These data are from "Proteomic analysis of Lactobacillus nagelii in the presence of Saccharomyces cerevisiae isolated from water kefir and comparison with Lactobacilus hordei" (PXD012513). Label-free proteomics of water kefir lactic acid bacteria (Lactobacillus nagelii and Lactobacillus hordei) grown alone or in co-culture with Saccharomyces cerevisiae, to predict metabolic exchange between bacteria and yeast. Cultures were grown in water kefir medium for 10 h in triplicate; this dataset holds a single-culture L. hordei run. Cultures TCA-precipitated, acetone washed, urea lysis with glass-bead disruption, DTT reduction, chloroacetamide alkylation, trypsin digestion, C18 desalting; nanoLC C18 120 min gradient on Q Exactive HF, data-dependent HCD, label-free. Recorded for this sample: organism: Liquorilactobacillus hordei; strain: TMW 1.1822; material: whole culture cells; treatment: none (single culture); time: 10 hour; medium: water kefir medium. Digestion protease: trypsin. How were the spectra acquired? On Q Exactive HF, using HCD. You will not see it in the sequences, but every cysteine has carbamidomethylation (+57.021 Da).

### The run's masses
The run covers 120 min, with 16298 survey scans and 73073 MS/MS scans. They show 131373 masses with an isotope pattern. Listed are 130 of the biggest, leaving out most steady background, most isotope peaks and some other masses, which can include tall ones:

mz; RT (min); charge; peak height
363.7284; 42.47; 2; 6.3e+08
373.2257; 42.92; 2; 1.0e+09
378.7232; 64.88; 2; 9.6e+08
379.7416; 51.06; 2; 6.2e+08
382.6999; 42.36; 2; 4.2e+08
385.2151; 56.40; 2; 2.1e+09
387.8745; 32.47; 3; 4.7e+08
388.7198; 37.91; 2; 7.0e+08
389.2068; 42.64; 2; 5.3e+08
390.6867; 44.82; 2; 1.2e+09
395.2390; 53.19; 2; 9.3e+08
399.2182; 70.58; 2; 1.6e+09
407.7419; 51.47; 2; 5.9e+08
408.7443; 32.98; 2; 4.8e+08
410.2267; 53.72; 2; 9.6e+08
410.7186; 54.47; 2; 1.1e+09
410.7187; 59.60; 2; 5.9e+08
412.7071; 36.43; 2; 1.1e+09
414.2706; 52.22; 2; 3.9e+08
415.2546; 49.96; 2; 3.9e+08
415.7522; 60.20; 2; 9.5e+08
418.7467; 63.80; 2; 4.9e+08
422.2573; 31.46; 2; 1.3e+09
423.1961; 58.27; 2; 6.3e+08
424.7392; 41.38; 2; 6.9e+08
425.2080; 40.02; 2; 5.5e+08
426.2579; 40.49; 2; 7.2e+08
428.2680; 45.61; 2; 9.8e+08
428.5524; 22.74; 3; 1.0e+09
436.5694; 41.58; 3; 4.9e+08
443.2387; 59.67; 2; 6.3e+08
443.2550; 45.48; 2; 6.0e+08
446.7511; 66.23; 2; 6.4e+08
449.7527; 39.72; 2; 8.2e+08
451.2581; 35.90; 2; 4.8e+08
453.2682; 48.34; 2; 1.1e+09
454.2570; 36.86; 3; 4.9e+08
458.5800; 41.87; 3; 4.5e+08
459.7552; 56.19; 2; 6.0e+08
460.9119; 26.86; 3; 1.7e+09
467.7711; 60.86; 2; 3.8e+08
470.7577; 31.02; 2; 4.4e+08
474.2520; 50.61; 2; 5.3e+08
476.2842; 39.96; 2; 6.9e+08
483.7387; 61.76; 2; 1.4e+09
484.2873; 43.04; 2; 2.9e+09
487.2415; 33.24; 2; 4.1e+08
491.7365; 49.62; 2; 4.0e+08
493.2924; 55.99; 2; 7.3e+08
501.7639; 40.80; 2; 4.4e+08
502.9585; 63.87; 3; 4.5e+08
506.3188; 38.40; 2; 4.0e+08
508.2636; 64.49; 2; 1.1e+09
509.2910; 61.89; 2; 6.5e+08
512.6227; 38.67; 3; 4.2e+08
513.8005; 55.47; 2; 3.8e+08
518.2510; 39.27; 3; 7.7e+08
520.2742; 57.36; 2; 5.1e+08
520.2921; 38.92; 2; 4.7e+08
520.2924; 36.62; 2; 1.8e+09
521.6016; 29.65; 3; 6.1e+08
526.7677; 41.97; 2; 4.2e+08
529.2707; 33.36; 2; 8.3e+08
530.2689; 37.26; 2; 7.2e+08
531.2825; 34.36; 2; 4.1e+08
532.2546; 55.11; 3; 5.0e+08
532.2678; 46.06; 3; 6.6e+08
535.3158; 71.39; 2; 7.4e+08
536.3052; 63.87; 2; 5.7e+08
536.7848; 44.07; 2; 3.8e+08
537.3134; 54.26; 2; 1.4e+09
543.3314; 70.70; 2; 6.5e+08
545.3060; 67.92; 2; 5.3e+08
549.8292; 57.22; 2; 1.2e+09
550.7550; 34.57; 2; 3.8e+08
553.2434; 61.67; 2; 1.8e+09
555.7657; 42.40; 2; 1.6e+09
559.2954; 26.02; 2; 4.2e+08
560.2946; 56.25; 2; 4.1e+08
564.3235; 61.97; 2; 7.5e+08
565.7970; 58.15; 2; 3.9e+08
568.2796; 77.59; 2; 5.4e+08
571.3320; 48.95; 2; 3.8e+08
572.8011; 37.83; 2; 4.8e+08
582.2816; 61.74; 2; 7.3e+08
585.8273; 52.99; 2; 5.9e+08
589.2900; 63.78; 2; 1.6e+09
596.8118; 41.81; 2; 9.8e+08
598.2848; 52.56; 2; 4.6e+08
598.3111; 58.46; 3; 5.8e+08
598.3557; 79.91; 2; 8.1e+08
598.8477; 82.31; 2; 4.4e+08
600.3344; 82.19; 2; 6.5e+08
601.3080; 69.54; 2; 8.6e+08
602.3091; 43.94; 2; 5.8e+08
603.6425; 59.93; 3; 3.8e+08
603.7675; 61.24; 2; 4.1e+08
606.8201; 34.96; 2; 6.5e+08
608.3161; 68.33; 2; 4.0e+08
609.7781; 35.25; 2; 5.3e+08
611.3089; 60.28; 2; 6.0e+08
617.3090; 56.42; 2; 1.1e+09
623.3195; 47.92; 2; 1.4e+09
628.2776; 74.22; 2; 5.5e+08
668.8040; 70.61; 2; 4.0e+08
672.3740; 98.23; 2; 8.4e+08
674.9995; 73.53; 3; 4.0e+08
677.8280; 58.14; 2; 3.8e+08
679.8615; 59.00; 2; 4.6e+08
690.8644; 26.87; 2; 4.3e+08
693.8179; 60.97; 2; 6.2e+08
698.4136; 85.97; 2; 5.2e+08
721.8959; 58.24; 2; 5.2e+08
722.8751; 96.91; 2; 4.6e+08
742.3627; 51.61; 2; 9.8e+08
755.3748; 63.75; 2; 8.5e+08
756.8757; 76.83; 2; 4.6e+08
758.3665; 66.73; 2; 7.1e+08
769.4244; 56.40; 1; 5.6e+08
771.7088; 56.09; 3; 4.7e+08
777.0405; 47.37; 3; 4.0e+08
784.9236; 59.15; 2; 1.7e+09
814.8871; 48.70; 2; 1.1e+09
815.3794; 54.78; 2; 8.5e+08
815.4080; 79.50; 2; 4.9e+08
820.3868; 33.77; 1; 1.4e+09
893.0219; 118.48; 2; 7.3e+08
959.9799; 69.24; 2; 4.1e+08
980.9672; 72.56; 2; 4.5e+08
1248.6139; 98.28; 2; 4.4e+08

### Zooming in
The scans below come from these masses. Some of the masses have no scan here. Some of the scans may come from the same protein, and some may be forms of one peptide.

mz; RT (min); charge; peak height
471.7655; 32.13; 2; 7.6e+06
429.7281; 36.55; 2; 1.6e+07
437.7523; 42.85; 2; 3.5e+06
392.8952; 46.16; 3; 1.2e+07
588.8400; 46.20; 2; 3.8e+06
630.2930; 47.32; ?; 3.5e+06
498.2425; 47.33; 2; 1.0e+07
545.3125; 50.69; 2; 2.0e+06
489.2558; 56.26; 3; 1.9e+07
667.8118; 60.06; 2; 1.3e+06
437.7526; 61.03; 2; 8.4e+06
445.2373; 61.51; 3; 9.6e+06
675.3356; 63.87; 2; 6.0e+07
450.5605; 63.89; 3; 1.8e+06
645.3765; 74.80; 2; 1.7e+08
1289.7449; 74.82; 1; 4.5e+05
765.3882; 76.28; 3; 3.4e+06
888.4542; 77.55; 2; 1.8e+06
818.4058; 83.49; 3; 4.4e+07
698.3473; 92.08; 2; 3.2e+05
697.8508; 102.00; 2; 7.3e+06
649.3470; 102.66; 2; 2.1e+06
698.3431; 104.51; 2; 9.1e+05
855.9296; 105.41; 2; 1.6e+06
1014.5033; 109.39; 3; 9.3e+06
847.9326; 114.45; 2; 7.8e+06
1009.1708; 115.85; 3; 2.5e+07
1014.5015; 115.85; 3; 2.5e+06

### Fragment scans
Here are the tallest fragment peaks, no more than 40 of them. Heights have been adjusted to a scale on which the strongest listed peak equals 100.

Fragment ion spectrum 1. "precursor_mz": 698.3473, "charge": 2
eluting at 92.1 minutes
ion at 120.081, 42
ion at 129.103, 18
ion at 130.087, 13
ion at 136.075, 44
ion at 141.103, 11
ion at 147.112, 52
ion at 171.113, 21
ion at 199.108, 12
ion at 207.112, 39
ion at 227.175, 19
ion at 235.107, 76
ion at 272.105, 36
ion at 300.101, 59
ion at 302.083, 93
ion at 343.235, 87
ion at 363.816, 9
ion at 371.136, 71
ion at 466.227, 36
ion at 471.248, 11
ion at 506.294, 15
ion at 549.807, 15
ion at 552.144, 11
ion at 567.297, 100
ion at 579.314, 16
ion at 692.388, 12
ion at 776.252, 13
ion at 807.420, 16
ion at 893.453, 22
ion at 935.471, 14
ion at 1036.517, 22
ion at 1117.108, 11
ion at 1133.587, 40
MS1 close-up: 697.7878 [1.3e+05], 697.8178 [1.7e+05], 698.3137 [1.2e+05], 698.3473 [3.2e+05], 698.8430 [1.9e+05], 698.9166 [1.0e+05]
ID: DFPTQDILN(deam)GFK
Confidence in the match: 0.85
Runners-up: other (confidence 0.15)
From: DNA starvation/stationary phase protection protein (BSQ49_00505, A0A3S6QLT5, Liquorilactobacillus hordei)
Peaks accounted for: y1 (147.112); y4 (466.227); y5 (579.314); y6 (692.388); y7 (807.420); y8 (935.471); y9 (1036.517); y10 (1133.587); y10(2+) (567.297); y1-H2O (129.103); y1-NH3 (130.087); a2 (235.107); int(PT-CO) (171.113); int(PT) (199.108); int(IL) (227.175); F immonium (120.081)

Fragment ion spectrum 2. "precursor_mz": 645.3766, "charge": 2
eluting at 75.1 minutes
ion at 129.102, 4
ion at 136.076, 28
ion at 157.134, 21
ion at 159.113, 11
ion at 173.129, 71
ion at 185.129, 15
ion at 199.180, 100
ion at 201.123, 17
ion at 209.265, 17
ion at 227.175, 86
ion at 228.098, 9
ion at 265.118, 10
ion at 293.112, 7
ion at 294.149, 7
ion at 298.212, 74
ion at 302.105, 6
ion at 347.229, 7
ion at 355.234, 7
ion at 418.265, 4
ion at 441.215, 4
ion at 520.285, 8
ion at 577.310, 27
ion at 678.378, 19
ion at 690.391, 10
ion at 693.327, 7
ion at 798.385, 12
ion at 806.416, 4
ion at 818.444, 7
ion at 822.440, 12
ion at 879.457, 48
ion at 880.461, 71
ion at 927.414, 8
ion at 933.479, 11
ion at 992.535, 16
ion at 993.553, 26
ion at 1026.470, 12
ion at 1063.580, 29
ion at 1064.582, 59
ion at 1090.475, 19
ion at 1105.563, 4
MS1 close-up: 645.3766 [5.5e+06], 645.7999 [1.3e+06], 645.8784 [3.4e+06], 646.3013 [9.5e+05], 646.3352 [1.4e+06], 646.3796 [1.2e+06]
ID: LIALGGSPYATVK
Confidence in the match: 0.99
From: DNA starvation/stationary phase protection protein (BSQ49_00505, A0A3S6QLT5, Liquorilactobacillus hordei)
Peaks accounted for: y3 (347.229); y4 (418.265); y6 (678.378); y8 (822.440); y9 (879.457); y10 (992.535); y11 (1063.580); b2 (227.175); b3 (298.212); y1-H2O (129.102); a2 (199.180); int(IA-CO) (157.134); int(TV-CO) (173.129); int(IA) (185.129); int(TV) (201.123); int(IALG) (355.234); Y immonium (136.076)

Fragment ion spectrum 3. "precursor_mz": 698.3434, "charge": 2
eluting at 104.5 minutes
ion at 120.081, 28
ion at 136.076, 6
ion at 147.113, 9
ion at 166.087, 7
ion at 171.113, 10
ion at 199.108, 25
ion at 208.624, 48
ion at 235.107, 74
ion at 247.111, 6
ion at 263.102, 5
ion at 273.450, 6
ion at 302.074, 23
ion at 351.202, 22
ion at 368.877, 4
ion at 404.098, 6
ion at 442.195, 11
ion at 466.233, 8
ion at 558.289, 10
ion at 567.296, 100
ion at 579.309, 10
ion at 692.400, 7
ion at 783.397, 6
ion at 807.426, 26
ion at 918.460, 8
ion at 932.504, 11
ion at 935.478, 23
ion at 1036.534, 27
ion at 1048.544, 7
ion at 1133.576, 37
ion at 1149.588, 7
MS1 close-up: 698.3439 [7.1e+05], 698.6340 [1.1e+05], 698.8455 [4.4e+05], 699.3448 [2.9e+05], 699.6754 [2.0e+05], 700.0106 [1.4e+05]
Same precursor as scan 1, but 12 min later. The peaks in common include that scan's y4, y5, y6, y7, y8, y9, y10 and y10(2+).
ID: DFPTQDILN(deam)GFK
Confidence in the match: 0.99
From: DNA starvation/stationary phase protection protein (BSQ49_00505, A0A3S6QLT5, Liquorilactobacillus hordei)
Peaks accounted for: y1 (147.113); y3 (351.202); y4 (466.233); y5 (579.309); y6 (692.400); y7 (807.426); y8 (935.478); y9 (1036.534); y10 (1133.576); y10(2+) (567.296); b2 (263.102); y8-NH3 (918.460); y10-H2O(2+) (558.289); a2 (235.107); int(PT-CO) (171.113); int(PT) (199.108); int(PTQD) (442.195); F immonium (120.081)

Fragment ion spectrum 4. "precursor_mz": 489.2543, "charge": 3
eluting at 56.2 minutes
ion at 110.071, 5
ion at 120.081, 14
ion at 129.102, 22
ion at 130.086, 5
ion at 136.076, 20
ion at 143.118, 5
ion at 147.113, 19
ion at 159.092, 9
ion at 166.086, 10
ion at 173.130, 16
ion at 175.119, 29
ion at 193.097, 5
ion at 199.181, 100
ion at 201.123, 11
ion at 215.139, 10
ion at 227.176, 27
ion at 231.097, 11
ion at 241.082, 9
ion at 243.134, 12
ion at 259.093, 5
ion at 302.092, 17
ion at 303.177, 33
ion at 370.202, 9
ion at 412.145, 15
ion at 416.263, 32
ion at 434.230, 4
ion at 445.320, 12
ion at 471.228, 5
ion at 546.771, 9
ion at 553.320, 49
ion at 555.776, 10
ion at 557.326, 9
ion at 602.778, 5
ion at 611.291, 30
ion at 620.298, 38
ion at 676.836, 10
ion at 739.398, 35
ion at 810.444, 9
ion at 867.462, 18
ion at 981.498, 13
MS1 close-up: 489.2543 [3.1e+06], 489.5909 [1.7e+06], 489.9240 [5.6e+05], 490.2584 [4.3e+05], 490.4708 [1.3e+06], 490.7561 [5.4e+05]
ID: IIEENGAWHIQR
Confidence in the match: 0.99
From: GNAT family N-acetyltransferase (BSQ49_02510, A0A3Q8CY45, Liquorilactobacillus hordei)
Peaks accounted for: y1 (175.119); y2 (303.177); y3 (416.263); y4 (553.320); y5 (739.398); y5(2+) (370.202); y6 (810.444); y7 (867.462); y7(2+) (434.230); y8 (981.498); y9(2+) (555.776); y10(2+) (620.298); y11(2+) (676.836); b2 (227.176); y9-H2O(2+) (546.771); y10-H2O(2+) (611.291); a2 (199.181); int(IE-CO) (215.139); int(EE-CO) (231.097); int(EE-H2O) (241.082); int(IE) (243.134); int(EE) (259.093); H immonium (110.071); W immonium (159.092)

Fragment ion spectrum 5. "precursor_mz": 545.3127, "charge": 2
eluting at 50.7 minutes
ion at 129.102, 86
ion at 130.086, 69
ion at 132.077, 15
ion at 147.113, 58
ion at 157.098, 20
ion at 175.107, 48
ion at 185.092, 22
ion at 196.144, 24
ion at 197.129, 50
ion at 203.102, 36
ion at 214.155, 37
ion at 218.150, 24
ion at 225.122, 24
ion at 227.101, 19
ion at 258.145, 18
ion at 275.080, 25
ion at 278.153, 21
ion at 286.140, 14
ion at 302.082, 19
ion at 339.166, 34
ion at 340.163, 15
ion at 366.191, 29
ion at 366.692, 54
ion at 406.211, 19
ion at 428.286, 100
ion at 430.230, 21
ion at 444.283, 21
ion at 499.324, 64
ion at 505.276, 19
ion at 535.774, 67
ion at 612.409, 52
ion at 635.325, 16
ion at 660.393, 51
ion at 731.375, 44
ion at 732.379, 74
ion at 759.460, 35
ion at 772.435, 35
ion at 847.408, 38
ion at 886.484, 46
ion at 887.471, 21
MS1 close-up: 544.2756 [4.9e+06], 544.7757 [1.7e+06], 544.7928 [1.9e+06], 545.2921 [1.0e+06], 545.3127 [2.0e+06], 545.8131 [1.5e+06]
ID: SDKVASLLEK
Confidence in the match: 0.90
From: Exopolysaccharide biosynthesis protein (BSQ49_00360, A0A3Q8C8C6, Liquorilactobacillus hordei)
Peaks accounted for: y1 (147.113); y6 (660.393); y7 (759.460); y8(2+) (444.283); b4 (430.230); y1-H2O (129.102); y1-NH3 (130.086); y2-H2O (258.145); b6-NH3(2+) (286.140)

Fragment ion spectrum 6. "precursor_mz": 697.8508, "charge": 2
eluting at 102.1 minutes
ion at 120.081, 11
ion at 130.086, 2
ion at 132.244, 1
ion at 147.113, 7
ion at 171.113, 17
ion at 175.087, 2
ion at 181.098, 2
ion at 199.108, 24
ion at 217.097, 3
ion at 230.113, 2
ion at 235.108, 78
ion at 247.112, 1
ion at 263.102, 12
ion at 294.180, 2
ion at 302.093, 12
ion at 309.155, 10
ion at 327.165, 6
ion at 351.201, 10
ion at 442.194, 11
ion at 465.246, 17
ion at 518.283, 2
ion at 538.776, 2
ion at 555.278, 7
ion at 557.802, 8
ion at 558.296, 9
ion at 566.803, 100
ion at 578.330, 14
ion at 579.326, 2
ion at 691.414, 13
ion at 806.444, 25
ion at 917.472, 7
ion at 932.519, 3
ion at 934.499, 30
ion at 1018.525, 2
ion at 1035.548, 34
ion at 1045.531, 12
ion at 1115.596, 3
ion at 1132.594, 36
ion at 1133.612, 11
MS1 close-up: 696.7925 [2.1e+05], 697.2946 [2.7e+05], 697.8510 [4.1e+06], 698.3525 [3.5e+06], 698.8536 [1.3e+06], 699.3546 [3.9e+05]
Against scan 3, the neutral mass is about 0.99 Da lighter. The peaks in common include that scan's b2, y1 and y3. Shifted by that mass: that scan's y4 to 465.246, y5 to 578.330, y6 to 691.414, y7 to 806.444, y8 to 934.499.
ID: DFPTQDILNGFK
Confidence in the match: 0.99
From: DNA starvation/stationary phase protection protein (BSQ49_00505, A0A3S6QLT5, Liquorilactobacillus hordei)
Peaks accounted for: y1 (147.113); y2 (294.180); y3 (351.201); y4 (465.246); y5 (578.330); y6 (691.414); y7 (806.444); y8 (934.499); y9 (1035.548); y9(2+) (518.283); y10 (1132.594); y10(2+) (566.803); b2 (263.102); y1-NH3 (130.086); y8-NH3 (917.472); y9-NH3 (1018.525); y10-H2O(2+) (557.802); a2 (235.108); int(PT-CO) (171.113); int(PT-H2O) (181.098); int(PT) (199.108); int(TQ) (230.113); int(PTQ-H2O) (309.155); int(PTQ) (327.165); int(PTQD) (442.194); int(PTQDI) (555.278); F immonium (120.081)

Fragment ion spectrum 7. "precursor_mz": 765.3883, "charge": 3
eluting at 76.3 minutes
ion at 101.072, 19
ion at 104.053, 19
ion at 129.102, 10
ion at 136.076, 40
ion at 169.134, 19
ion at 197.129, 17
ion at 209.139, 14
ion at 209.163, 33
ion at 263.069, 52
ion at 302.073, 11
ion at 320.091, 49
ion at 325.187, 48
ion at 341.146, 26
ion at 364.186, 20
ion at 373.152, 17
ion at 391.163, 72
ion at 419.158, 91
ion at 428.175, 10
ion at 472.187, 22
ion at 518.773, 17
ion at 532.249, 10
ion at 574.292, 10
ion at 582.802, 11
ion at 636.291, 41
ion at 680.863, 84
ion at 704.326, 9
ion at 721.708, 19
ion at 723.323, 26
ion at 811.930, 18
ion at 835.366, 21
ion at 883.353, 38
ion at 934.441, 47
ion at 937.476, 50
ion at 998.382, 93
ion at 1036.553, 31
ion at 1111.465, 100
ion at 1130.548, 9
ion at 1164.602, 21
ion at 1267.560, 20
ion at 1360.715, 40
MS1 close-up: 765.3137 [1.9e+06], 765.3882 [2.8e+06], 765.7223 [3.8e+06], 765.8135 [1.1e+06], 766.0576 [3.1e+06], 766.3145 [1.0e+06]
ID: MPNESIYVPVQVGTNKENFK
Confidence in the match: 0.90
From: Exopolysaccharide biosynthesis protein (BSQ49_00360, A0A3Q8C8C6, Liquorilactobacillus hordei)
Peaks accounted for: y8 (937.476); y9 (1036.553); y9(2+) (518.773); y10 (1164.602); y10(2+) (582.802); y12 (1360.715); y12(2+) (680.863); y14(2+) (811.930); y19(3+) (721.708); b4 (472.187); b7 (835.366); b8 (934.441); b10 (1130.548); y1-H2O (129.102); y10-NH3(2+) (574.292); int(PVQ) (325.187); int(PNE) (341.146); int(SIY) (364.186); int(ENF-H2O) (373.152); int(ENF) (391.163); int(PNES) (428.175); int(PNESIY) (704.326); Q immonium (101.072); M immonium (104.053); Y immonium (136.076)

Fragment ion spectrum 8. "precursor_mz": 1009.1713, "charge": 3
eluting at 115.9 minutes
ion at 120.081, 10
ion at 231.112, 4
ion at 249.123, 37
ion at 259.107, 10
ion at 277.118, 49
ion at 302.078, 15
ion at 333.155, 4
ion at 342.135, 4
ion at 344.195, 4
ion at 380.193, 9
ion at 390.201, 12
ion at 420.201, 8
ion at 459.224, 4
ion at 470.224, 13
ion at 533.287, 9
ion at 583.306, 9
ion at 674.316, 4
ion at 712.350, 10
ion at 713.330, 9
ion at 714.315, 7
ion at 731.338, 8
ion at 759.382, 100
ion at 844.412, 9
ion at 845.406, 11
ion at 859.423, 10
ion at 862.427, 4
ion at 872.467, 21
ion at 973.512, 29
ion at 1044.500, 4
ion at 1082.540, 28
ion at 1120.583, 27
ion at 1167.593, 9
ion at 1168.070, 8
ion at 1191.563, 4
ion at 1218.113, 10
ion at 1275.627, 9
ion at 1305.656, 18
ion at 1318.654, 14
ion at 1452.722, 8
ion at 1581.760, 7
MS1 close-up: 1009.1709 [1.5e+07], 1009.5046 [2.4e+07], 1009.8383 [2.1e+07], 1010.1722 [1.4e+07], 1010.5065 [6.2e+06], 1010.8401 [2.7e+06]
ID: EFISNTGLPDEKIEFGQFTLPELMNR
Confidence in the match: 0.99
From: DNA starvation/stationary phase protection protein (BSQ49_00505, A0A3S6QLT5, Liquorilactobacillus hordei)
Peaks accounted for: y3 (420.201); y4 (533.287); y6 (759.382); y6(2+) (380.193); y7 (872.467); y8 (973.512); y9 (1120.583); y11 (1305.656); y12 (1452.722); y13 (1581.760); y18(2+) (1082.540); y20(2+) (1167.593); y21(2+) (1218.113); y23(2+) (1318.654); b2 (277.118); b3 (390.201); b8 (862.427); b2-H2O (259.107); b4-H2O (459.224); b6-H2O (674.316); b7-H2O (731.338); b8-H2O (844.412); b8-NH3 (845.406); a2 (249.123); int(FGQ) (333.155); int(PDEK) (470.224); int(PDEKI) (583.306); int(PDEKIE) (712.350); F immonium (120.081)

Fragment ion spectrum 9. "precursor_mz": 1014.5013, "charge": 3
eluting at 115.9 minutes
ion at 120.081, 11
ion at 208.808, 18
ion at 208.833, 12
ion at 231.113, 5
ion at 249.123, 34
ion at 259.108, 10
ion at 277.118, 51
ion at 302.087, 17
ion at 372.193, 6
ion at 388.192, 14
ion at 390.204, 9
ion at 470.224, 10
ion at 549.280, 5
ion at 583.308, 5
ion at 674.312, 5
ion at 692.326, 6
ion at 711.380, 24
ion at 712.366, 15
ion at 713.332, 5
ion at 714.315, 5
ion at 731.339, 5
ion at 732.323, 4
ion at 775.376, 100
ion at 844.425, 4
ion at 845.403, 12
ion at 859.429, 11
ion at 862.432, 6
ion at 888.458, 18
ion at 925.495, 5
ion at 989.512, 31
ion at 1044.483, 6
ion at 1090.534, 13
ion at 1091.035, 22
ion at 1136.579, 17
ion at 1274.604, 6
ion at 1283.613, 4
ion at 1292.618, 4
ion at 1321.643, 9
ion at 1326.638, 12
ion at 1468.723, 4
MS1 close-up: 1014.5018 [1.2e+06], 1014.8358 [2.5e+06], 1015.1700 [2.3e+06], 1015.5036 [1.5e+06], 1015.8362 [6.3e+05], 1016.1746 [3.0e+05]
Relative to scan 8, this peptide measures about 15.99 Da heavier. Recurring here: scan 8's b2, b3 and b8. Moved by the same mass, divided by the ion's charge: that scan's y4 to 549.280, y6 to 775.376, y6(2+) to 388.192, y7 to 888.458, y8 to 989.512.
ID: EFISNTGLPDEKIEFGQFTLPELM(ox)NR
Confidence in the match: 0.90
From: DNA starvation/stationary phase protection protein (BSQ49_00505, A0A3S6QLT5, Liquorilactobacillus hordei)
Peaks accounted for: y4 (549.280); y6 (775.376); y6(2+) (388.192); y7 (888.458); y8 (989.512); y9 (1136.579); y11 (1321.643); y12 (1468.723); y18(2+) (1090.534); y23(2+) (1326.638); b2 (277.118); b3 (390.204); b6 (692.326); b8 (862.432); y6-CH4SO (711.380); y22-NH3(2+) (1274.604); b2-H2O (259.108); b3-H2O (372.193); b6-H2O (674.312); b7-H2O (731.339); b7-NH3 (732.323); b8-H2O (844.425); b8-NH3 (845.403); a2 (249.123); int(PDEK) (470.224); int(PDEKI) (583.308); F immonium (120.081); y18(2+)+i (1091.035)

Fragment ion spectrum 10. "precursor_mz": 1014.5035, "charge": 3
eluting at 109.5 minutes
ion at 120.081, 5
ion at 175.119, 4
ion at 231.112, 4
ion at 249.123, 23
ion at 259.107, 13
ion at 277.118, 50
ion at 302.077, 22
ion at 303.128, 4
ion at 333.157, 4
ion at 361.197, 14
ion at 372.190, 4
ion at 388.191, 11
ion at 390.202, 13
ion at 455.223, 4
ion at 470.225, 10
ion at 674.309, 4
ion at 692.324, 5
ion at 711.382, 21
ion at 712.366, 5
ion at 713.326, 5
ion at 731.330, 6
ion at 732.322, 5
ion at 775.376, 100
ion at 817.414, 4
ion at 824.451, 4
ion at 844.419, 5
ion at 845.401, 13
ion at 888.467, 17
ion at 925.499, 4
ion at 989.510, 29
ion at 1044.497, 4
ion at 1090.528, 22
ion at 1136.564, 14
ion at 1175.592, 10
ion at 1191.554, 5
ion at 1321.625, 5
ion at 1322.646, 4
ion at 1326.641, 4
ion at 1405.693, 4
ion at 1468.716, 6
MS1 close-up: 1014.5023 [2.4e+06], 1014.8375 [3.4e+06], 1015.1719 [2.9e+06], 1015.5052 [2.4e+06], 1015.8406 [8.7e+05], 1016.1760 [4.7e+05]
The same precursor as scan 9, but 6 min earlier. The peaks in common include that scan's y6, y6(2+), y7, y8, y9, y12, y18(2+) and y23(2+).
ID: EFISNTGLPDEKIEFGQFTLPELM(ox)NR
Confidence in the match: 0.90
From: DNA starvation/stationary phase protection protein (BSQ49_00505, A0A3S6QLT5, Liquorilactobacillus hordei)
Peaks accounted for: y1 (175.119); y6 (775.376); y6(2+) (388.191); y7 (888.467); y8 (989.510); y9 (1136.564); y12 (1468.716); y18(2+) (1090.528); y20(2+) (1175.592); y23(2+) (1326.641); b2 (277.118); b3 (390.202); b6 (692.324); y6-CH4SO (711.382); b2-H2O (259.107); b3-H2O (372.190); b6-H2O (674.309); b7-H2O (731.330); b7-NH3 (732.322); b8-H2O (844.419); b8-NH3 (845.401); a2 (249.123); int(SNT) (303.128); int(FGQ) (333.157); int(PDEK) (470.225); F immonium (120.081)

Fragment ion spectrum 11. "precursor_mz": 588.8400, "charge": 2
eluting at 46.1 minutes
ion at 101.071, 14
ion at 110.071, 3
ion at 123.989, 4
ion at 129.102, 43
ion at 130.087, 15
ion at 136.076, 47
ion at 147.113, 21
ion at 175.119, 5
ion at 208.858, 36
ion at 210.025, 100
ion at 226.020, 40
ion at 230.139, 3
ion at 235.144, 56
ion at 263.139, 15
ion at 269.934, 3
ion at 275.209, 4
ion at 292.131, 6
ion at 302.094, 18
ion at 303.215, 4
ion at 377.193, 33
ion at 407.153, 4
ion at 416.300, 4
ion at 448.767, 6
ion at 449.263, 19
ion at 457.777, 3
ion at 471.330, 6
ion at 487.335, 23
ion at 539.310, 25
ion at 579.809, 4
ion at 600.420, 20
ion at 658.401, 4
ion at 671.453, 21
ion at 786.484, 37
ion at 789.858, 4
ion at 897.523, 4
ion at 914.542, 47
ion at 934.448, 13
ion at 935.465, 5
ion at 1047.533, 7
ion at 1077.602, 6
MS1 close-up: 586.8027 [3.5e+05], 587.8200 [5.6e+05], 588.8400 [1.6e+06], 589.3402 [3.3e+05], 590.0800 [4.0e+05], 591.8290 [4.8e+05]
ID: VYQDALAIRK
Confidence in the match: 0.99
From: GNAT family N-acetyltransferase (BSQ49_02510, A0A3Q8CY45, Liquorilactobacillus hordei)
Peaks accounted for: y1 (147.113); y2 (303.215); y3 (416.300); y4 (487.335); y5 (600.420); y6 (671.453); y7 (786.484); y8 (914.542); y8(2+) (457.777); y9 (1077.602); y9(2+) (539.310); b2 (263.139); y1-H2O (129.102); y1-NH3 (130.087); y8-NH3 (897.523); y8-H2O(2+) (448.767); y8-NH3(2+) (449.263); a2 (235.144); int(YQ) (292.131); int(YQD) (407.153); Q immonium (101.071); Y immonium (136.076)

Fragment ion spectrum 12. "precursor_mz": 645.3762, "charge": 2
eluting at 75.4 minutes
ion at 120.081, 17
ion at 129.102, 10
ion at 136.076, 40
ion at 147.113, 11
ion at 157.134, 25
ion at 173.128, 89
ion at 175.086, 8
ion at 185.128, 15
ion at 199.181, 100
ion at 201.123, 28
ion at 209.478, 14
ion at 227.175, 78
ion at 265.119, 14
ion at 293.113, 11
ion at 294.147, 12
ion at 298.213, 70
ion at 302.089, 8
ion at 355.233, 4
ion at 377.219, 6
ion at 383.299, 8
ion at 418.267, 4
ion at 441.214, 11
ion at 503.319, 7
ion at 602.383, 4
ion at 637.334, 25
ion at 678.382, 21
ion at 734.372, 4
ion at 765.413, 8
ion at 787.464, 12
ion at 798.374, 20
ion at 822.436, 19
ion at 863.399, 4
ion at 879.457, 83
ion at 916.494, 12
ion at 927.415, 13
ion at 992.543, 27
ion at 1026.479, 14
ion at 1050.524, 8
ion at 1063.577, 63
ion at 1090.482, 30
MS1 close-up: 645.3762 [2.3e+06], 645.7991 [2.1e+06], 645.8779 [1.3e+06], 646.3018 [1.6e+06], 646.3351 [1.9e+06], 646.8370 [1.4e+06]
The same precursor as scan 2 and at about the same time. The peaks in common include scan 2's b2, b3, y4, y6, y8, y9, y10 and y11.
ID: LIALGGSPYATVK
Confidence in the match: 0.99
From: DNA starvation/stationary phase protection protein (BSQ49_00505, A0A3S6QLT5, Liquorilactobacillus hordei)
Peaks accounted for: y1 (147.113); y4 (418.267); y6 (678.382); y7 (765.413); y8 (822.436); y9 (879.457); y10 (992.543); y11 (1063.577); b2 (227.175); b3 (298.213); y1-H2O (129.102); a2 (199.181); int(IA-CO) (157.134); int(IA) (185.128); int(IALG) (355.233); Y immonium (136.076)
Probable co-eluting peptide: SIYEDELFM(ox)K, charge 2, m/z 645.80; its peaks: b2 (201.123); y2 (294.147); y3 (441.214); y6 (798.374); y7 (927.415); y8 (1090.482)

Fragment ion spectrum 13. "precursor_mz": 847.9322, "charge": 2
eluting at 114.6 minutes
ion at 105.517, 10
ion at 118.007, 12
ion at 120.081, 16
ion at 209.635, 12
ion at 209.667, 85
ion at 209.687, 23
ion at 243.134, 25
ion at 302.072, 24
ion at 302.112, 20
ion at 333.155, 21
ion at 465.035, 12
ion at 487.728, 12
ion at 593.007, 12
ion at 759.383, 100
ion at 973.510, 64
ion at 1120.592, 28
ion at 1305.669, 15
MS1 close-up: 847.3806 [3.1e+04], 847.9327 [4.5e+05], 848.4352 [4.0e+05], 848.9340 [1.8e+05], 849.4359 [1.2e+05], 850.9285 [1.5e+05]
Compared with scan 8, this peptide measures about 1330.64 Da lighter. Shared peaks include that scan's y6, y8, y9 and y11.
ID: IEFGQFTLPELMNR
Confidence in the match: 0.90
From: DNA starvation/stationary phase protection protein (BSQ49_00505, A0A3S6QLT5, Liquorilactobacillus hordei)
Peaks accounted for: y6 (759.383); y8 (973.510); y9 (1120.592); y11 (1305.669); b2 (243.134); int(FGQ) (333.155); F immonium (120.081)

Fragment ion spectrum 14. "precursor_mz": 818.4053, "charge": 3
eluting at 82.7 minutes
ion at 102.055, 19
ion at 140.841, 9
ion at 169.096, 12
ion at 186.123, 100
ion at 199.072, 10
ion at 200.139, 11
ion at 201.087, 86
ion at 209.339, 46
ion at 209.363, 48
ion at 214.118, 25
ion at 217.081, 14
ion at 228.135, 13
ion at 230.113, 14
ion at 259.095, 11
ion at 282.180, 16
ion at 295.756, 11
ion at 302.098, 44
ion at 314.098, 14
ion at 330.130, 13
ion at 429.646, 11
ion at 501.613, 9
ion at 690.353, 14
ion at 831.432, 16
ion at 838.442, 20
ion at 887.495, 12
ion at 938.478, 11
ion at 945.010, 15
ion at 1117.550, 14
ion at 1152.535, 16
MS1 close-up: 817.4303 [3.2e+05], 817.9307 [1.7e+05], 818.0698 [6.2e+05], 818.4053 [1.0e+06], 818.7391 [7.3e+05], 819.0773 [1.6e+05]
ID: no reliable match

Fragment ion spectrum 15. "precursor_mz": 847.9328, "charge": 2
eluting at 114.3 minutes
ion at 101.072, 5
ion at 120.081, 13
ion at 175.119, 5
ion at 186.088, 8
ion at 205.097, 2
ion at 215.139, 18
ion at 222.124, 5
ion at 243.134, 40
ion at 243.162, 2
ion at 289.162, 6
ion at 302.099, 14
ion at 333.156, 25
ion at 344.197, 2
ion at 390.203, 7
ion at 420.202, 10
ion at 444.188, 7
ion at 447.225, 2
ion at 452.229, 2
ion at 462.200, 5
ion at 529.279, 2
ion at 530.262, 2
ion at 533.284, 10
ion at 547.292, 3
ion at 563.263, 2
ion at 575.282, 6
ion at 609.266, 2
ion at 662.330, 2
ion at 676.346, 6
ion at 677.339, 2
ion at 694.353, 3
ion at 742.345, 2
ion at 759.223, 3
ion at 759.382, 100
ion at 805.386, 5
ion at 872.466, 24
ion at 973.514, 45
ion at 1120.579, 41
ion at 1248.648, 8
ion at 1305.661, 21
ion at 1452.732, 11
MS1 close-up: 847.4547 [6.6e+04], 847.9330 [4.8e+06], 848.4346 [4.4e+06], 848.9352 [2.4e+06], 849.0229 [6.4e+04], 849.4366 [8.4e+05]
Same precursor as scan 13 and at about the same time. Shared peaks include scan 13's b2, y6, y8, y9 and y11.
ID: IEFGQFTLPELMNR
Confidence in the match: 0.99
From: DNA starvation/stationary phase protection protein (BSQ49_00505, A0A3S6QLT5, Liquorilactobacillus hordei)
Peaks accounted for: y1 (175.119); y2 (289.162); y3 (420.202); y4 (533.284); y5 (662.330); y6 (759.382); y7 (872.466); y8 (973.514); y9 (1120.579); y10 (1248.648); y11 (1305.661); y12 (1452.732); b2 (243.134); b3 (390.203); b4 (447.225); b5 (575.282); b7-H2O (805.386); a2 (215.139); a5 (547.292); int(GQ) (186.088); int(FG) (205.097); int(FGQ) (333.156); int(EFGQ) (462.200); Q immonium (101.072); F immonium (120.081)

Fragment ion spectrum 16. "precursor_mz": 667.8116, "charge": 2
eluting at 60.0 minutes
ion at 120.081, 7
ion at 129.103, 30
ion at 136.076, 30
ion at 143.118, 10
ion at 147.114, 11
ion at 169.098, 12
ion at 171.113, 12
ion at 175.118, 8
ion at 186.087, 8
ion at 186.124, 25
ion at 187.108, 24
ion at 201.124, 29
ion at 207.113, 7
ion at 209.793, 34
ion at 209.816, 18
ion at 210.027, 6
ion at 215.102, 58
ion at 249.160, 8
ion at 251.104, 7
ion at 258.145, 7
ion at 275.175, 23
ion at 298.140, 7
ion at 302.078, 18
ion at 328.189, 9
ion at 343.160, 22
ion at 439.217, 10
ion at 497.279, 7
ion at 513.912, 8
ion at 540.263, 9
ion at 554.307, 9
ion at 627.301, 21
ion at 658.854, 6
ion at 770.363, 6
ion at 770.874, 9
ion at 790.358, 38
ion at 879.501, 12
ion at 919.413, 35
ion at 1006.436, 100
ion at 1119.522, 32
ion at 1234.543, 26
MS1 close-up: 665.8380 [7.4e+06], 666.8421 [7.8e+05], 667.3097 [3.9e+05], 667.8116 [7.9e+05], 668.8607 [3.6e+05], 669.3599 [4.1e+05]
ID: VDISEYSTYEK picked at isotope +1
Confidence in the match: 0.99
From: Exopolysaccharide biosynthesis protein (BSQ49_00360, A0A3Q8C8C6, Liquorilactobacillus hordei)
Peaks accounted for: y1 (147.114); y3 (439.217); y4 (540.263); y5 (627.301); y6 (790.358); y7 (919.413); y8 (1006.436); y9 (1119.522); y10 (1234.543); b2 (215.102); b3 (328.189); y1-H2O (129.103); y2-H2O (258.145); a2 (187.108); int(IS) (201.124); int(YS) (251.104); Y immonium (136.076)

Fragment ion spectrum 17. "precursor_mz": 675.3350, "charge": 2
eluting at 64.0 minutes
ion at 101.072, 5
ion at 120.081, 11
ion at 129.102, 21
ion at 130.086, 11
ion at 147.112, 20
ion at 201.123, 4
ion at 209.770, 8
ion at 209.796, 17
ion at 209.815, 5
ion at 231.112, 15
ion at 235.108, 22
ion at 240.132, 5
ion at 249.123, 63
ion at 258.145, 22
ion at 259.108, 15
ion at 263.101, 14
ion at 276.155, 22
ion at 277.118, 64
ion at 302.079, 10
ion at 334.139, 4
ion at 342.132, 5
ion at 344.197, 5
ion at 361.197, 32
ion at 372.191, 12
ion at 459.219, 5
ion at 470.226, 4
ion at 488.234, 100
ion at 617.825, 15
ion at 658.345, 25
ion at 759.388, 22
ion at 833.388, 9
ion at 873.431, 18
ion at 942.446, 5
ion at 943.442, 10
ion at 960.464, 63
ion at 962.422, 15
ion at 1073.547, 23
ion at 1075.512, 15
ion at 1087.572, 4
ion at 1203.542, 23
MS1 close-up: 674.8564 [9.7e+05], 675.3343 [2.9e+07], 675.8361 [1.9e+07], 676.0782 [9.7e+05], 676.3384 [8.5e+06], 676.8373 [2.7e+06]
ID: EFISNTGLPDEK
Confidence in the match: 0.99
From: DNA starvation/stationary phase protection protein (BSQ49_00505, A0A3S6QLT5, Liquorilactobacillus hordei)
Peaks accounted for: y1 (147.112); y2 (276.155); y4 (488.234); y6 (658.345); y7 (759.388); y8 (873.431); y9 (960.464); y10 (1073.547); b2 (277.118); b11 (1203.542); y1-H2O (129.102); y1-NH3 (130.086); y2-H2O (258.145); y4-H2O (470.226); y9-NH3 (943.442); b2-H2O (259.108); b3-H2O (372.191); b4-H2O (459.219); a2 (249.123); int(IS) (201.123); int(PDE) (342.132); F immonium (120.081)

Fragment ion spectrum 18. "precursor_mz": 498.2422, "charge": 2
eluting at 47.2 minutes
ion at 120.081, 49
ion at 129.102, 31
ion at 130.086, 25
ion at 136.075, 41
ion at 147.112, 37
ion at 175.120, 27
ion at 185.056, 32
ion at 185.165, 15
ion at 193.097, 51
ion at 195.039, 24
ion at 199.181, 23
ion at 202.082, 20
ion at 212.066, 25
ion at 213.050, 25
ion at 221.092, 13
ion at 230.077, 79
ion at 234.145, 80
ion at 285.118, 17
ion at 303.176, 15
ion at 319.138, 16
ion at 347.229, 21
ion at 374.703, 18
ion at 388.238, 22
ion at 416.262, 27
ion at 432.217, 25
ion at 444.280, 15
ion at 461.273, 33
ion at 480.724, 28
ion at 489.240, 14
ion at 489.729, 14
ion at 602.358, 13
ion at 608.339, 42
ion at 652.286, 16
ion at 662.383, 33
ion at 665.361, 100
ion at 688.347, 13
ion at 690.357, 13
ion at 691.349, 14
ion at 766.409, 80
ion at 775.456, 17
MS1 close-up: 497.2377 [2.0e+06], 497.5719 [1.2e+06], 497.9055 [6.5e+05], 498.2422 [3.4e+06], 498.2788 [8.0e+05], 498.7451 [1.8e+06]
ID: DNTGFNISK
Confidence in the match: 0.99
From: Exopolysaccharide biosynthesis protein (BSQ49_00360, A0A3Q8C8C6, Liquorilactobacillus hordei)
Peaks accounted for: y1 (147.112); y2 (234.145); y3 (347.229); y4 (461.273); y5 (608.339); y6 (665.361); y7 (766.409); b2 (230.077); y1-H2O (129.102); y1-NH3 (130.086); y7-H2O(2+) (374.703); y8-NH3(2+) (432.217); b2-H2O (212.066); b2-NH3 (213.050); a2 (202.082); prec-H2O(2+) (489.240); prec-NH3(2+) (489.729); int(GFN) (319.138); F immonium (120.081)

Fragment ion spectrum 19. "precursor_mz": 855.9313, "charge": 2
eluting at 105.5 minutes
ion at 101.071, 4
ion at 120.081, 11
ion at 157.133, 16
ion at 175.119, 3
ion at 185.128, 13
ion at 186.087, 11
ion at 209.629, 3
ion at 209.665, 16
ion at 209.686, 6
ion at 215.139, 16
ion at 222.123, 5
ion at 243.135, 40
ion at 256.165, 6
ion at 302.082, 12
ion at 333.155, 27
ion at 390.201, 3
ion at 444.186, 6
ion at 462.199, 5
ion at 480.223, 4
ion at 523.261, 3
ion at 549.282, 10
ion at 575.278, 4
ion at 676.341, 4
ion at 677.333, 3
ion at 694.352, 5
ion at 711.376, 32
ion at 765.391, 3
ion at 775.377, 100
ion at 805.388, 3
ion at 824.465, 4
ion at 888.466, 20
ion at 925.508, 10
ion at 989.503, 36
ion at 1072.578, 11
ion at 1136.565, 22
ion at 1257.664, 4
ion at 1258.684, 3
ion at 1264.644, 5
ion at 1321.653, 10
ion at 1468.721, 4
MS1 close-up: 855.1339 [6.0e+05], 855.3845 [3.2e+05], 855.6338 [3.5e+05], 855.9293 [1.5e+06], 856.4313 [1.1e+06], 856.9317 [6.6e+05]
Against scan 15, this peptide measures about 16.00 Da heavier. Shared peaks include scan 15's b2, b3, b5 and y1. Shifted by that mass: that scan's y4 to 549.282, y6 to 775.377, y7 to 888.466, y8 to 989.503, y9 to 1136.565.
ID: IEFGQFTLPELM(ox)NR
Confidence in the match: 0.99
From: DNA starvation/stationary phase protection protein (BSQ49_00505, A0A3S6QLT5, Liquorilactobacillus hordei)
Peaks accounted for: y1 (175.119); y4 (549.282); y6 (775.377); y7 (888.466); y8 (989.503); y9 (1136.565); y10 (1264.644); y11 (1321.653); y12 (1468.721); b2 (243.135); b3 (390.201); b5 (575.278); y6-CH4SO (711.376); y7-CH4SO (824.465); y8-CH4SO (925.508); y9-CH4SO (1072.578); b7-H2O (805.388); b11-H2O (1257.664); a2 (215.139); int(GQ) (186.087); int(FGQ) (333.155); int(EFGQ) (462.199); int(FGQF) (480.223); Q immonium (101.071); F immonium (120.081)

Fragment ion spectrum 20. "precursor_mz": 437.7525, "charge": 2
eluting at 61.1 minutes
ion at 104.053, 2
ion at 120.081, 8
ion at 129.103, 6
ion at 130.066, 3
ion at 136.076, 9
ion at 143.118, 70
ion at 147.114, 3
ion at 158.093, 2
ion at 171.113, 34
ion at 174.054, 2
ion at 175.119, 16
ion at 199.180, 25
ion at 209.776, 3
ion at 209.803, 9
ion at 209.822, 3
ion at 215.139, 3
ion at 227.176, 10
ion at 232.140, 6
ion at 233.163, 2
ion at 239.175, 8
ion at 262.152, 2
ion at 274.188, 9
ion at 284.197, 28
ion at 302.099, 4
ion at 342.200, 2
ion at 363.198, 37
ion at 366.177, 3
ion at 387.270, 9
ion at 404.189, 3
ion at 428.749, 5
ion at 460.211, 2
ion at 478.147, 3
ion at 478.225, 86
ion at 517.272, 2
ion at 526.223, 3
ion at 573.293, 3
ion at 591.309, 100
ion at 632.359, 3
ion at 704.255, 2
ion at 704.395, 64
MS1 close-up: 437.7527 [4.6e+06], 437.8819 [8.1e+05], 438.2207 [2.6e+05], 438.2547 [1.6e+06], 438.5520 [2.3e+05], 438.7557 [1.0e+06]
ID: IVALTDSR
Confidence in the match: 0.45
Runners-up: IVAITDSR (confidence 0.45)
The sequence fits with Ile and with Leu.
From: RpiR family transcriptional regulator (BSQ49_10105, A0A3Q8CAG7, Liquorilactobacillus hordei)
Peaks accounted for, taking the likeliest candidate: y1 (175.119); y2 (262.152); y4 (478.225); y5 (591.309); b3 (284.197); y1-NH3 (158.093); y4-H2O (460.211); y5-H2O (573.293); prec-H2O(2+) (428.749); int(VA-CO) (143.118); int(VA) (171.113); int(LT) (215.139)

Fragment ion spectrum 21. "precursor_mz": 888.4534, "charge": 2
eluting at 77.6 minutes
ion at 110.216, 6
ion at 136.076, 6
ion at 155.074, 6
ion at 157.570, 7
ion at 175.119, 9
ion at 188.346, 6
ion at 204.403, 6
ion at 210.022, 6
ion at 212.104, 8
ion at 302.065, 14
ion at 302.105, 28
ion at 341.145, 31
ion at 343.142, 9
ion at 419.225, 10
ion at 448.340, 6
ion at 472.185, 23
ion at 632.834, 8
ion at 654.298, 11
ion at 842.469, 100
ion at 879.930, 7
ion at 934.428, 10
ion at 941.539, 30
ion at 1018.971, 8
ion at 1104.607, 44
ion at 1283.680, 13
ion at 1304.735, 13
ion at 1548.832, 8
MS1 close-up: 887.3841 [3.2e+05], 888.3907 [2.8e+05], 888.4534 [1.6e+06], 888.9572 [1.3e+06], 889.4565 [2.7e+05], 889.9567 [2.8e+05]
Against scan 7, the neutral mass is about 518.25 Da lighter. Shared peaks include that scan's b4 and b8. Shifted by that mass: scan 7's y8 to 419.225 (y4 here), y12 to 842.469 (y8 here).
ID: MPNESIYVPVQVGTNK
Confidence in the match: 0.90
From: Exopolysaccharide biosynthesis protein (BSQ49_00360, A0A3Q8C8C6, Liquorilactobacillus hordei)
Peaks accounted for: y4 (419.225); y8 (842.469); y9 (941.539); y10 (1104.607); y12 (1304.735); b3 (343.142); b4 (472.185); b8 (934.428); b6-H2O (654.298); prec-NH3(2+) (879.930); int(PN) (212.104); int(PNE) (341.145); Y immonium (136.076)

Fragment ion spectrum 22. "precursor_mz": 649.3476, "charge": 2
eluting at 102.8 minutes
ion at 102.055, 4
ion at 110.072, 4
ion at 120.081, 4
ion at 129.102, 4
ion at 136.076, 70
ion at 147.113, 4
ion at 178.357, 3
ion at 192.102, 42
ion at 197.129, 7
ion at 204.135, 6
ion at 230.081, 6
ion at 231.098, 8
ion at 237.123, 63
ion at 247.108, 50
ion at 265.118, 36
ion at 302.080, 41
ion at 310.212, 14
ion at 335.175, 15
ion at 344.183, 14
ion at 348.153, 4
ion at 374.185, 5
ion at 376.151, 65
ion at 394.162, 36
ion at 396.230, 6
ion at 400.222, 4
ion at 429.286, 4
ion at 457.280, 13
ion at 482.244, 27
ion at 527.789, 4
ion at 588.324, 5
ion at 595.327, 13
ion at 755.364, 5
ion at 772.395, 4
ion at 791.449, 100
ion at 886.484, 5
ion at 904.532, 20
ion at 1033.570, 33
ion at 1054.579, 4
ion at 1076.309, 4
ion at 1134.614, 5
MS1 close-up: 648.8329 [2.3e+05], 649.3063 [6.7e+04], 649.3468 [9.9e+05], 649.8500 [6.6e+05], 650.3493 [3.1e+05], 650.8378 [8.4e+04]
ID: YTELPVLFMGK
Confidence in the match: 0.99
From: Exopolysaccharide biosynthesis protein (BSQ49_00360, A0A3Q8C8C6, Liquorilactobacillus hordei)
Peaks accounted for: y1 (147.113); y2 (204.135); y3 (335.175); y4 (482.244); y5 (595.327); y7 (791.449); y7(2+) (396.230); y8 (904.532); y9 (1033.570); y10 (1134.614); b2 (265.118); b3 (394.162); y1-H2O (129.102); b2-H2O (247.108); b3-H2O (376.151); a2 (237.123); int(PV) (197.129); int(TE) (231.098); int(LPV) (310.212); int(TEL) (344.183); int(PVLF) (457.280); int(PVLFM) (588.324); E immonium (102.055); F immonium (120.081); Y immonium (136.076)

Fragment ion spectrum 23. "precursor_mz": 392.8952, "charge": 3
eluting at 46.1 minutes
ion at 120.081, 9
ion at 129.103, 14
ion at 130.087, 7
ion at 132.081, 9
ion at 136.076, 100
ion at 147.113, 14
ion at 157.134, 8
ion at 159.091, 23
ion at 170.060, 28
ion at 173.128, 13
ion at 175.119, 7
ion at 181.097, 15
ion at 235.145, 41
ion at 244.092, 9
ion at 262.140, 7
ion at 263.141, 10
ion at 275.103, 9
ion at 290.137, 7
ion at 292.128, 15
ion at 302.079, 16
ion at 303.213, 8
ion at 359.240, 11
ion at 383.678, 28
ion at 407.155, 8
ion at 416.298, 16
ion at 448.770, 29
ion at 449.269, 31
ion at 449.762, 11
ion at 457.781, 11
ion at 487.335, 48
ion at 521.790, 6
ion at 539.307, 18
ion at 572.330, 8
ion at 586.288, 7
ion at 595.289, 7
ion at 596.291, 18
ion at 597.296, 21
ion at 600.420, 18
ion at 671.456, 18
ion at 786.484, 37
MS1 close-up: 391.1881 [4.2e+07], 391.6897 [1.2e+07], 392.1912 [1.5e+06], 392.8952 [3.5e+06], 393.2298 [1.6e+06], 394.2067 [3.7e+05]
The same neutral mass as scan 11, in a different charge state and at about the same time. Shared peaks include that scan's y1, y2, y3, y4, y5, y6, y7 and y9(2+).
ID: VYQDALAIRK
Confidence in the match: 0.99
From: GNAT family N-acetyltransferase (BSQ49_02510, A0A3Q8CY45, Liquorilactobacillus hordei)
Peaks accounted for: y1 (147.113); y2 (303.213); y3 (416.298); y4 (487.335); y5 (600.420); y6 (671.456); y7 (786.484); y9(2+) (539.307); b2 (263.141); y1-H2O (129.103); y1-NH3 (130.087); y8-H2O(2+) (448.770); a2 (235.145); int(QD) (244.092); int(YQ) (292.128); int(YQD) (407.155); Y immonium (136.076); y8-H2O(2+)+i (449.269)

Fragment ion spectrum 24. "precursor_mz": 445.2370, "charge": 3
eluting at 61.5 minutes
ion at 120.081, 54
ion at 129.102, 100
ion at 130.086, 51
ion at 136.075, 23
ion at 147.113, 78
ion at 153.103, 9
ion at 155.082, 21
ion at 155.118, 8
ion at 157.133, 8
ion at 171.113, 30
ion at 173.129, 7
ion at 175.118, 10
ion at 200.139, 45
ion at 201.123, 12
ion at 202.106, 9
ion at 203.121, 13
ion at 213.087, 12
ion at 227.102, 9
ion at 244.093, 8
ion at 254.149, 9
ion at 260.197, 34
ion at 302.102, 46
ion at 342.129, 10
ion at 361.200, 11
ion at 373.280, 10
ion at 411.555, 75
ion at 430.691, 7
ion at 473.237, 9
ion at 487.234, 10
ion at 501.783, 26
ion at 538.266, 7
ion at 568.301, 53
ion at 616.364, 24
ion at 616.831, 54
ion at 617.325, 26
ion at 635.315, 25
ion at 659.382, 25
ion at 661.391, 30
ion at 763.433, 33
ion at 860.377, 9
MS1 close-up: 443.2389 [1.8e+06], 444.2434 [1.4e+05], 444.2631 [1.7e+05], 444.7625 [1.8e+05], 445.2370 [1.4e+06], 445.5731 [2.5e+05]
ID: TPDEKFNEILK
Confidence in the match: 0.99
From: Exopolysaccharide biosynthesis protein (BSQ49_00360, A0A3Q8C8C6, Liquorilactobacillus hordei)
Peaks accounted for: y1 (147.113); y2 (260.197); y3 (373.280); y5 (616.364); y6 (763.433); y9(2+) (568.301); y10(2+) (616.831); y10(3+) (411.555); y1-H2O (129.102); y1-NH3 (130.086); y8-H2O(2+) (501.783); a2 (171.113); int(PD) (213.087); int(NE) (244.093); int(PDE) (342.129); F immonium (120.081)

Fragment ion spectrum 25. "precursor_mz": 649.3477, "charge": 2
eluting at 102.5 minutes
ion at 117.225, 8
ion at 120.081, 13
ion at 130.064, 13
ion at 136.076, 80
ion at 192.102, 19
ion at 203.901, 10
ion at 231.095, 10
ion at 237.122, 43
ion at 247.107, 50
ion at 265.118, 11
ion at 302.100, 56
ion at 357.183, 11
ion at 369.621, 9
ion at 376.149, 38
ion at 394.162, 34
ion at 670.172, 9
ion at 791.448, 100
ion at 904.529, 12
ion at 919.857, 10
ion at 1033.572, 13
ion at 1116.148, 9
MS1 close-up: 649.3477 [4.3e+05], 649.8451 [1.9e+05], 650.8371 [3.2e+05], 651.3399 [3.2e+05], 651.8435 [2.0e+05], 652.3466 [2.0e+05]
Same precursor as scan 22 and at about the same time. The peaks in common include scan 22's b2, b3, y7, y8 and y9.
ID: YTELPVLFMGK
Confidence in the match: 0.90
From: Exopolysaccharide biosynthesis protein (BSQ49_00360, A0A3Q8C8C6, Liquorilactobacillus hordei)
Peaks accounted for: y7 (791.448); y8 (904.529); y9 (1033.572); b2 (265.118); b3 (394.162); b2-H2O (247.107); b3-H2O (376.149); a2 (237.122); int(TE) (231.095); F immonium (120.081); Y immonium (136.076)

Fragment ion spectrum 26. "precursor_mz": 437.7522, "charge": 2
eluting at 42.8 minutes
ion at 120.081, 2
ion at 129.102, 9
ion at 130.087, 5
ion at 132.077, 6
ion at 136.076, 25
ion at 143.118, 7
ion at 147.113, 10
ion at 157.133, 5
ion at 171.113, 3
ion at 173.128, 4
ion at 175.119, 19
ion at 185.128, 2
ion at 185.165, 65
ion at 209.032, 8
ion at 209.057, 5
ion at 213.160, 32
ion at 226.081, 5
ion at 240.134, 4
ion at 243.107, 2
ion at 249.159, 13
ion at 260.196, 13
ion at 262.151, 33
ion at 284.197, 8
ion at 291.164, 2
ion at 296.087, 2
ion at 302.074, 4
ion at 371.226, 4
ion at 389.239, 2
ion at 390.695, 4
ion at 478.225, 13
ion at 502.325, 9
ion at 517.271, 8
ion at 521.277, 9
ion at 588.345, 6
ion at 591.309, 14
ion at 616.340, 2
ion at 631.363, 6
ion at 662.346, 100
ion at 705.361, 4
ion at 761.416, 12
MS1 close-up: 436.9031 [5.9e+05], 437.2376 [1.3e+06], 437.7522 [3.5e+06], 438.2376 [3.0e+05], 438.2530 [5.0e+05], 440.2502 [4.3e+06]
ID: IVALTDSR
Confidence in the match: 0.50
Runners-up: IVAITDSR (confidence 0.50)
The sequence fits with Ile and with Leu.
From: RpiR family transcriptional regulator (BSQ49_10105, A0A3Q8CAG7, Liquorilactobacillus hordei)
Peaks accounted for, taking the likeliest candidate: y1 (175.119); y2 (262.151); y4 (478.225); y5 (591.309); y6 (662.346); y7 (761.416); b2 (213.160); b3 (284.197); a2 (185.165); int(VA-CO) (143.118); int(AL-CO) (157.133); int(VA) (171.113); int(AL) (185.128)

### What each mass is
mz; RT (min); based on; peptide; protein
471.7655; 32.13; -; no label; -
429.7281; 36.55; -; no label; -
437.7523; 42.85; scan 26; IVALTDSR (I or L uncertain); RpiR family transcriptional regulator (A0A3Q8CAG7)
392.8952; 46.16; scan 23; VYQDALAIRK; GNAT family N-acetyltransferase (A0A3Q8CY45)
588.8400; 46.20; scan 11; VYQDALAIRK; GNAT family N-acetyltransferase (A0A3Q8CY45)
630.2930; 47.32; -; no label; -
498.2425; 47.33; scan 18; DNTGFNISK; Exopolysaccharide biosynthesis protein (A0A3Q8C8C6)
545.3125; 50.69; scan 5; SDKVASLLEK; Exopolysaccharide biosynthesis protein (A0A3Q8C8C6)
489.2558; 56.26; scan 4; IIEENGAWHIQR; GNAT family N-acetyltransferase (A0A3Q8CY45)
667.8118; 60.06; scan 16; VDISEYSTYEK picked at isotope +1; Exopolysaccharide biosynthesis protein (A0A3Q8C8C6)
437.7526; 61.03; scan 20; IVALTDSR (I or L uncertain); RpiR family transcriptional regulator (A0A3Q8CAG7)
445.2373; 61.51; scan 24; TPDEKFNEILK; Exopolysaccharide biosynthesis protein (A0A3Q8C8C6)
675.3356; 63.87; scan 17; EFISNTGLPDEK; DNA starvation/stationary phase protection protein (A0A3S6QLT5)
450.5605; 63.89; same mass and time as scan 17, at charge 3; EFISNTGLPDEK; DNA starvation/stationary phase protection protein (A0A3S6QLT5)
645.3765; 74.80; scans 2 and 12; LIALGGSPYATVK; DNA starvation/stationary phase protection protein (A0A3S6QLT5)
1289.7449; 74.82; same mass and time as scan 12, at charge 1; LIALGGSPYATVK; DNA starvation/stationary phase protection protein (A0A3S6QLT5)
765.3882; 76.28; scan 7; MPNESIYVPVQVGTNKENFK; Exopolysaccharide biosynthesis protein (A0A3Q8C8C6)
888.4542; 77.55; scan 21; MPNESIYVPVQVGTNK; Exopolysaccharide biosynthesis protein (A0A3Q8C8C6)
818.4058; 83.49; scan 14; no label; -
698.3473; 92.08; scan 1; DFPTQDILN(deam)GFK; DNA starvation/stationary phase protection protein (A0A3S6QLT5)
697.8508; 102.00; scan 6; DFPTQDILNGFK; DNA starvation/stationary phase protection protein (A0A3S6QLT5)
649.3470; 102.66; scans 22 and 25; YTELPVLFMGK; Exopolysaccharide biosynthesis protein (A0A3Q8C8C6)
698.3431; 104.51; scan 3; DFPTQDILN(deam)GFK; DNA starvation/stationary phase protection protein (A0A3S6QLT5)
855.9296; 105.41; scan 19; IEFGQFTLPELM(ox)NR; DNA starvation/stationary phase protection protein (A0A3S6QLT5)
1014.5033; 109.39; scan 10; EFISNTGLPDEKIEFGQFTLPELM(ox)NR; DNA starvation/stationary phase protection protein (A0A3S6QLT5)
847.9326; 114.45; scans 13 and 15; IEFGQFTLPELMNR; DNA starvation/stationary phase protection protein (A0A3S6QLT5)
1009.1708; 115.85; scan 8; EFISNTGLPDEKIEFGQFTLPELMNR; DNA starvation/stationary phase protection protein (A0A3S6QLT5)
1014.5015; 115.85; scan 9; EFISNTGLPDEKIEFGQFTLPELM(ox)NR; DNA starvation/stationary phase protection protein (A0A3S6QLT5)

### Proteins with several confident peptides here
- Scans 1, 2, 3, 6, 8, 9, 10, 12, 13, 15, 17 and 19: 5 peptides of DNA starvation/stationary phase protection protein (BSQ49_00505, A0A3S6QLT5, Liquorilactobacillus hordei). These scans cover residues 65-103 and 127-138 of its 158 residues.
- Scans 4, 11 and 23: 2 peptides of GNAT family N-acetyltransferase (BSQ49_02510, A0A3Q8CY45, Liquorilactobacillus hordei). These scans cover residues 14-23 and 61-72 of its 142 residues.
- Scans 5, 7, 16, 18, 21, 22, 24 and 25: 7 peptides of Exopolysaccharide biosynthesis protein (BSQ49_00360, A0A3Q8C8C6, Liquorilactobacillus hordei). These scans cover residues 15-34, 39-47, 89-109, 196-206 and 228-238 of its 260 residues.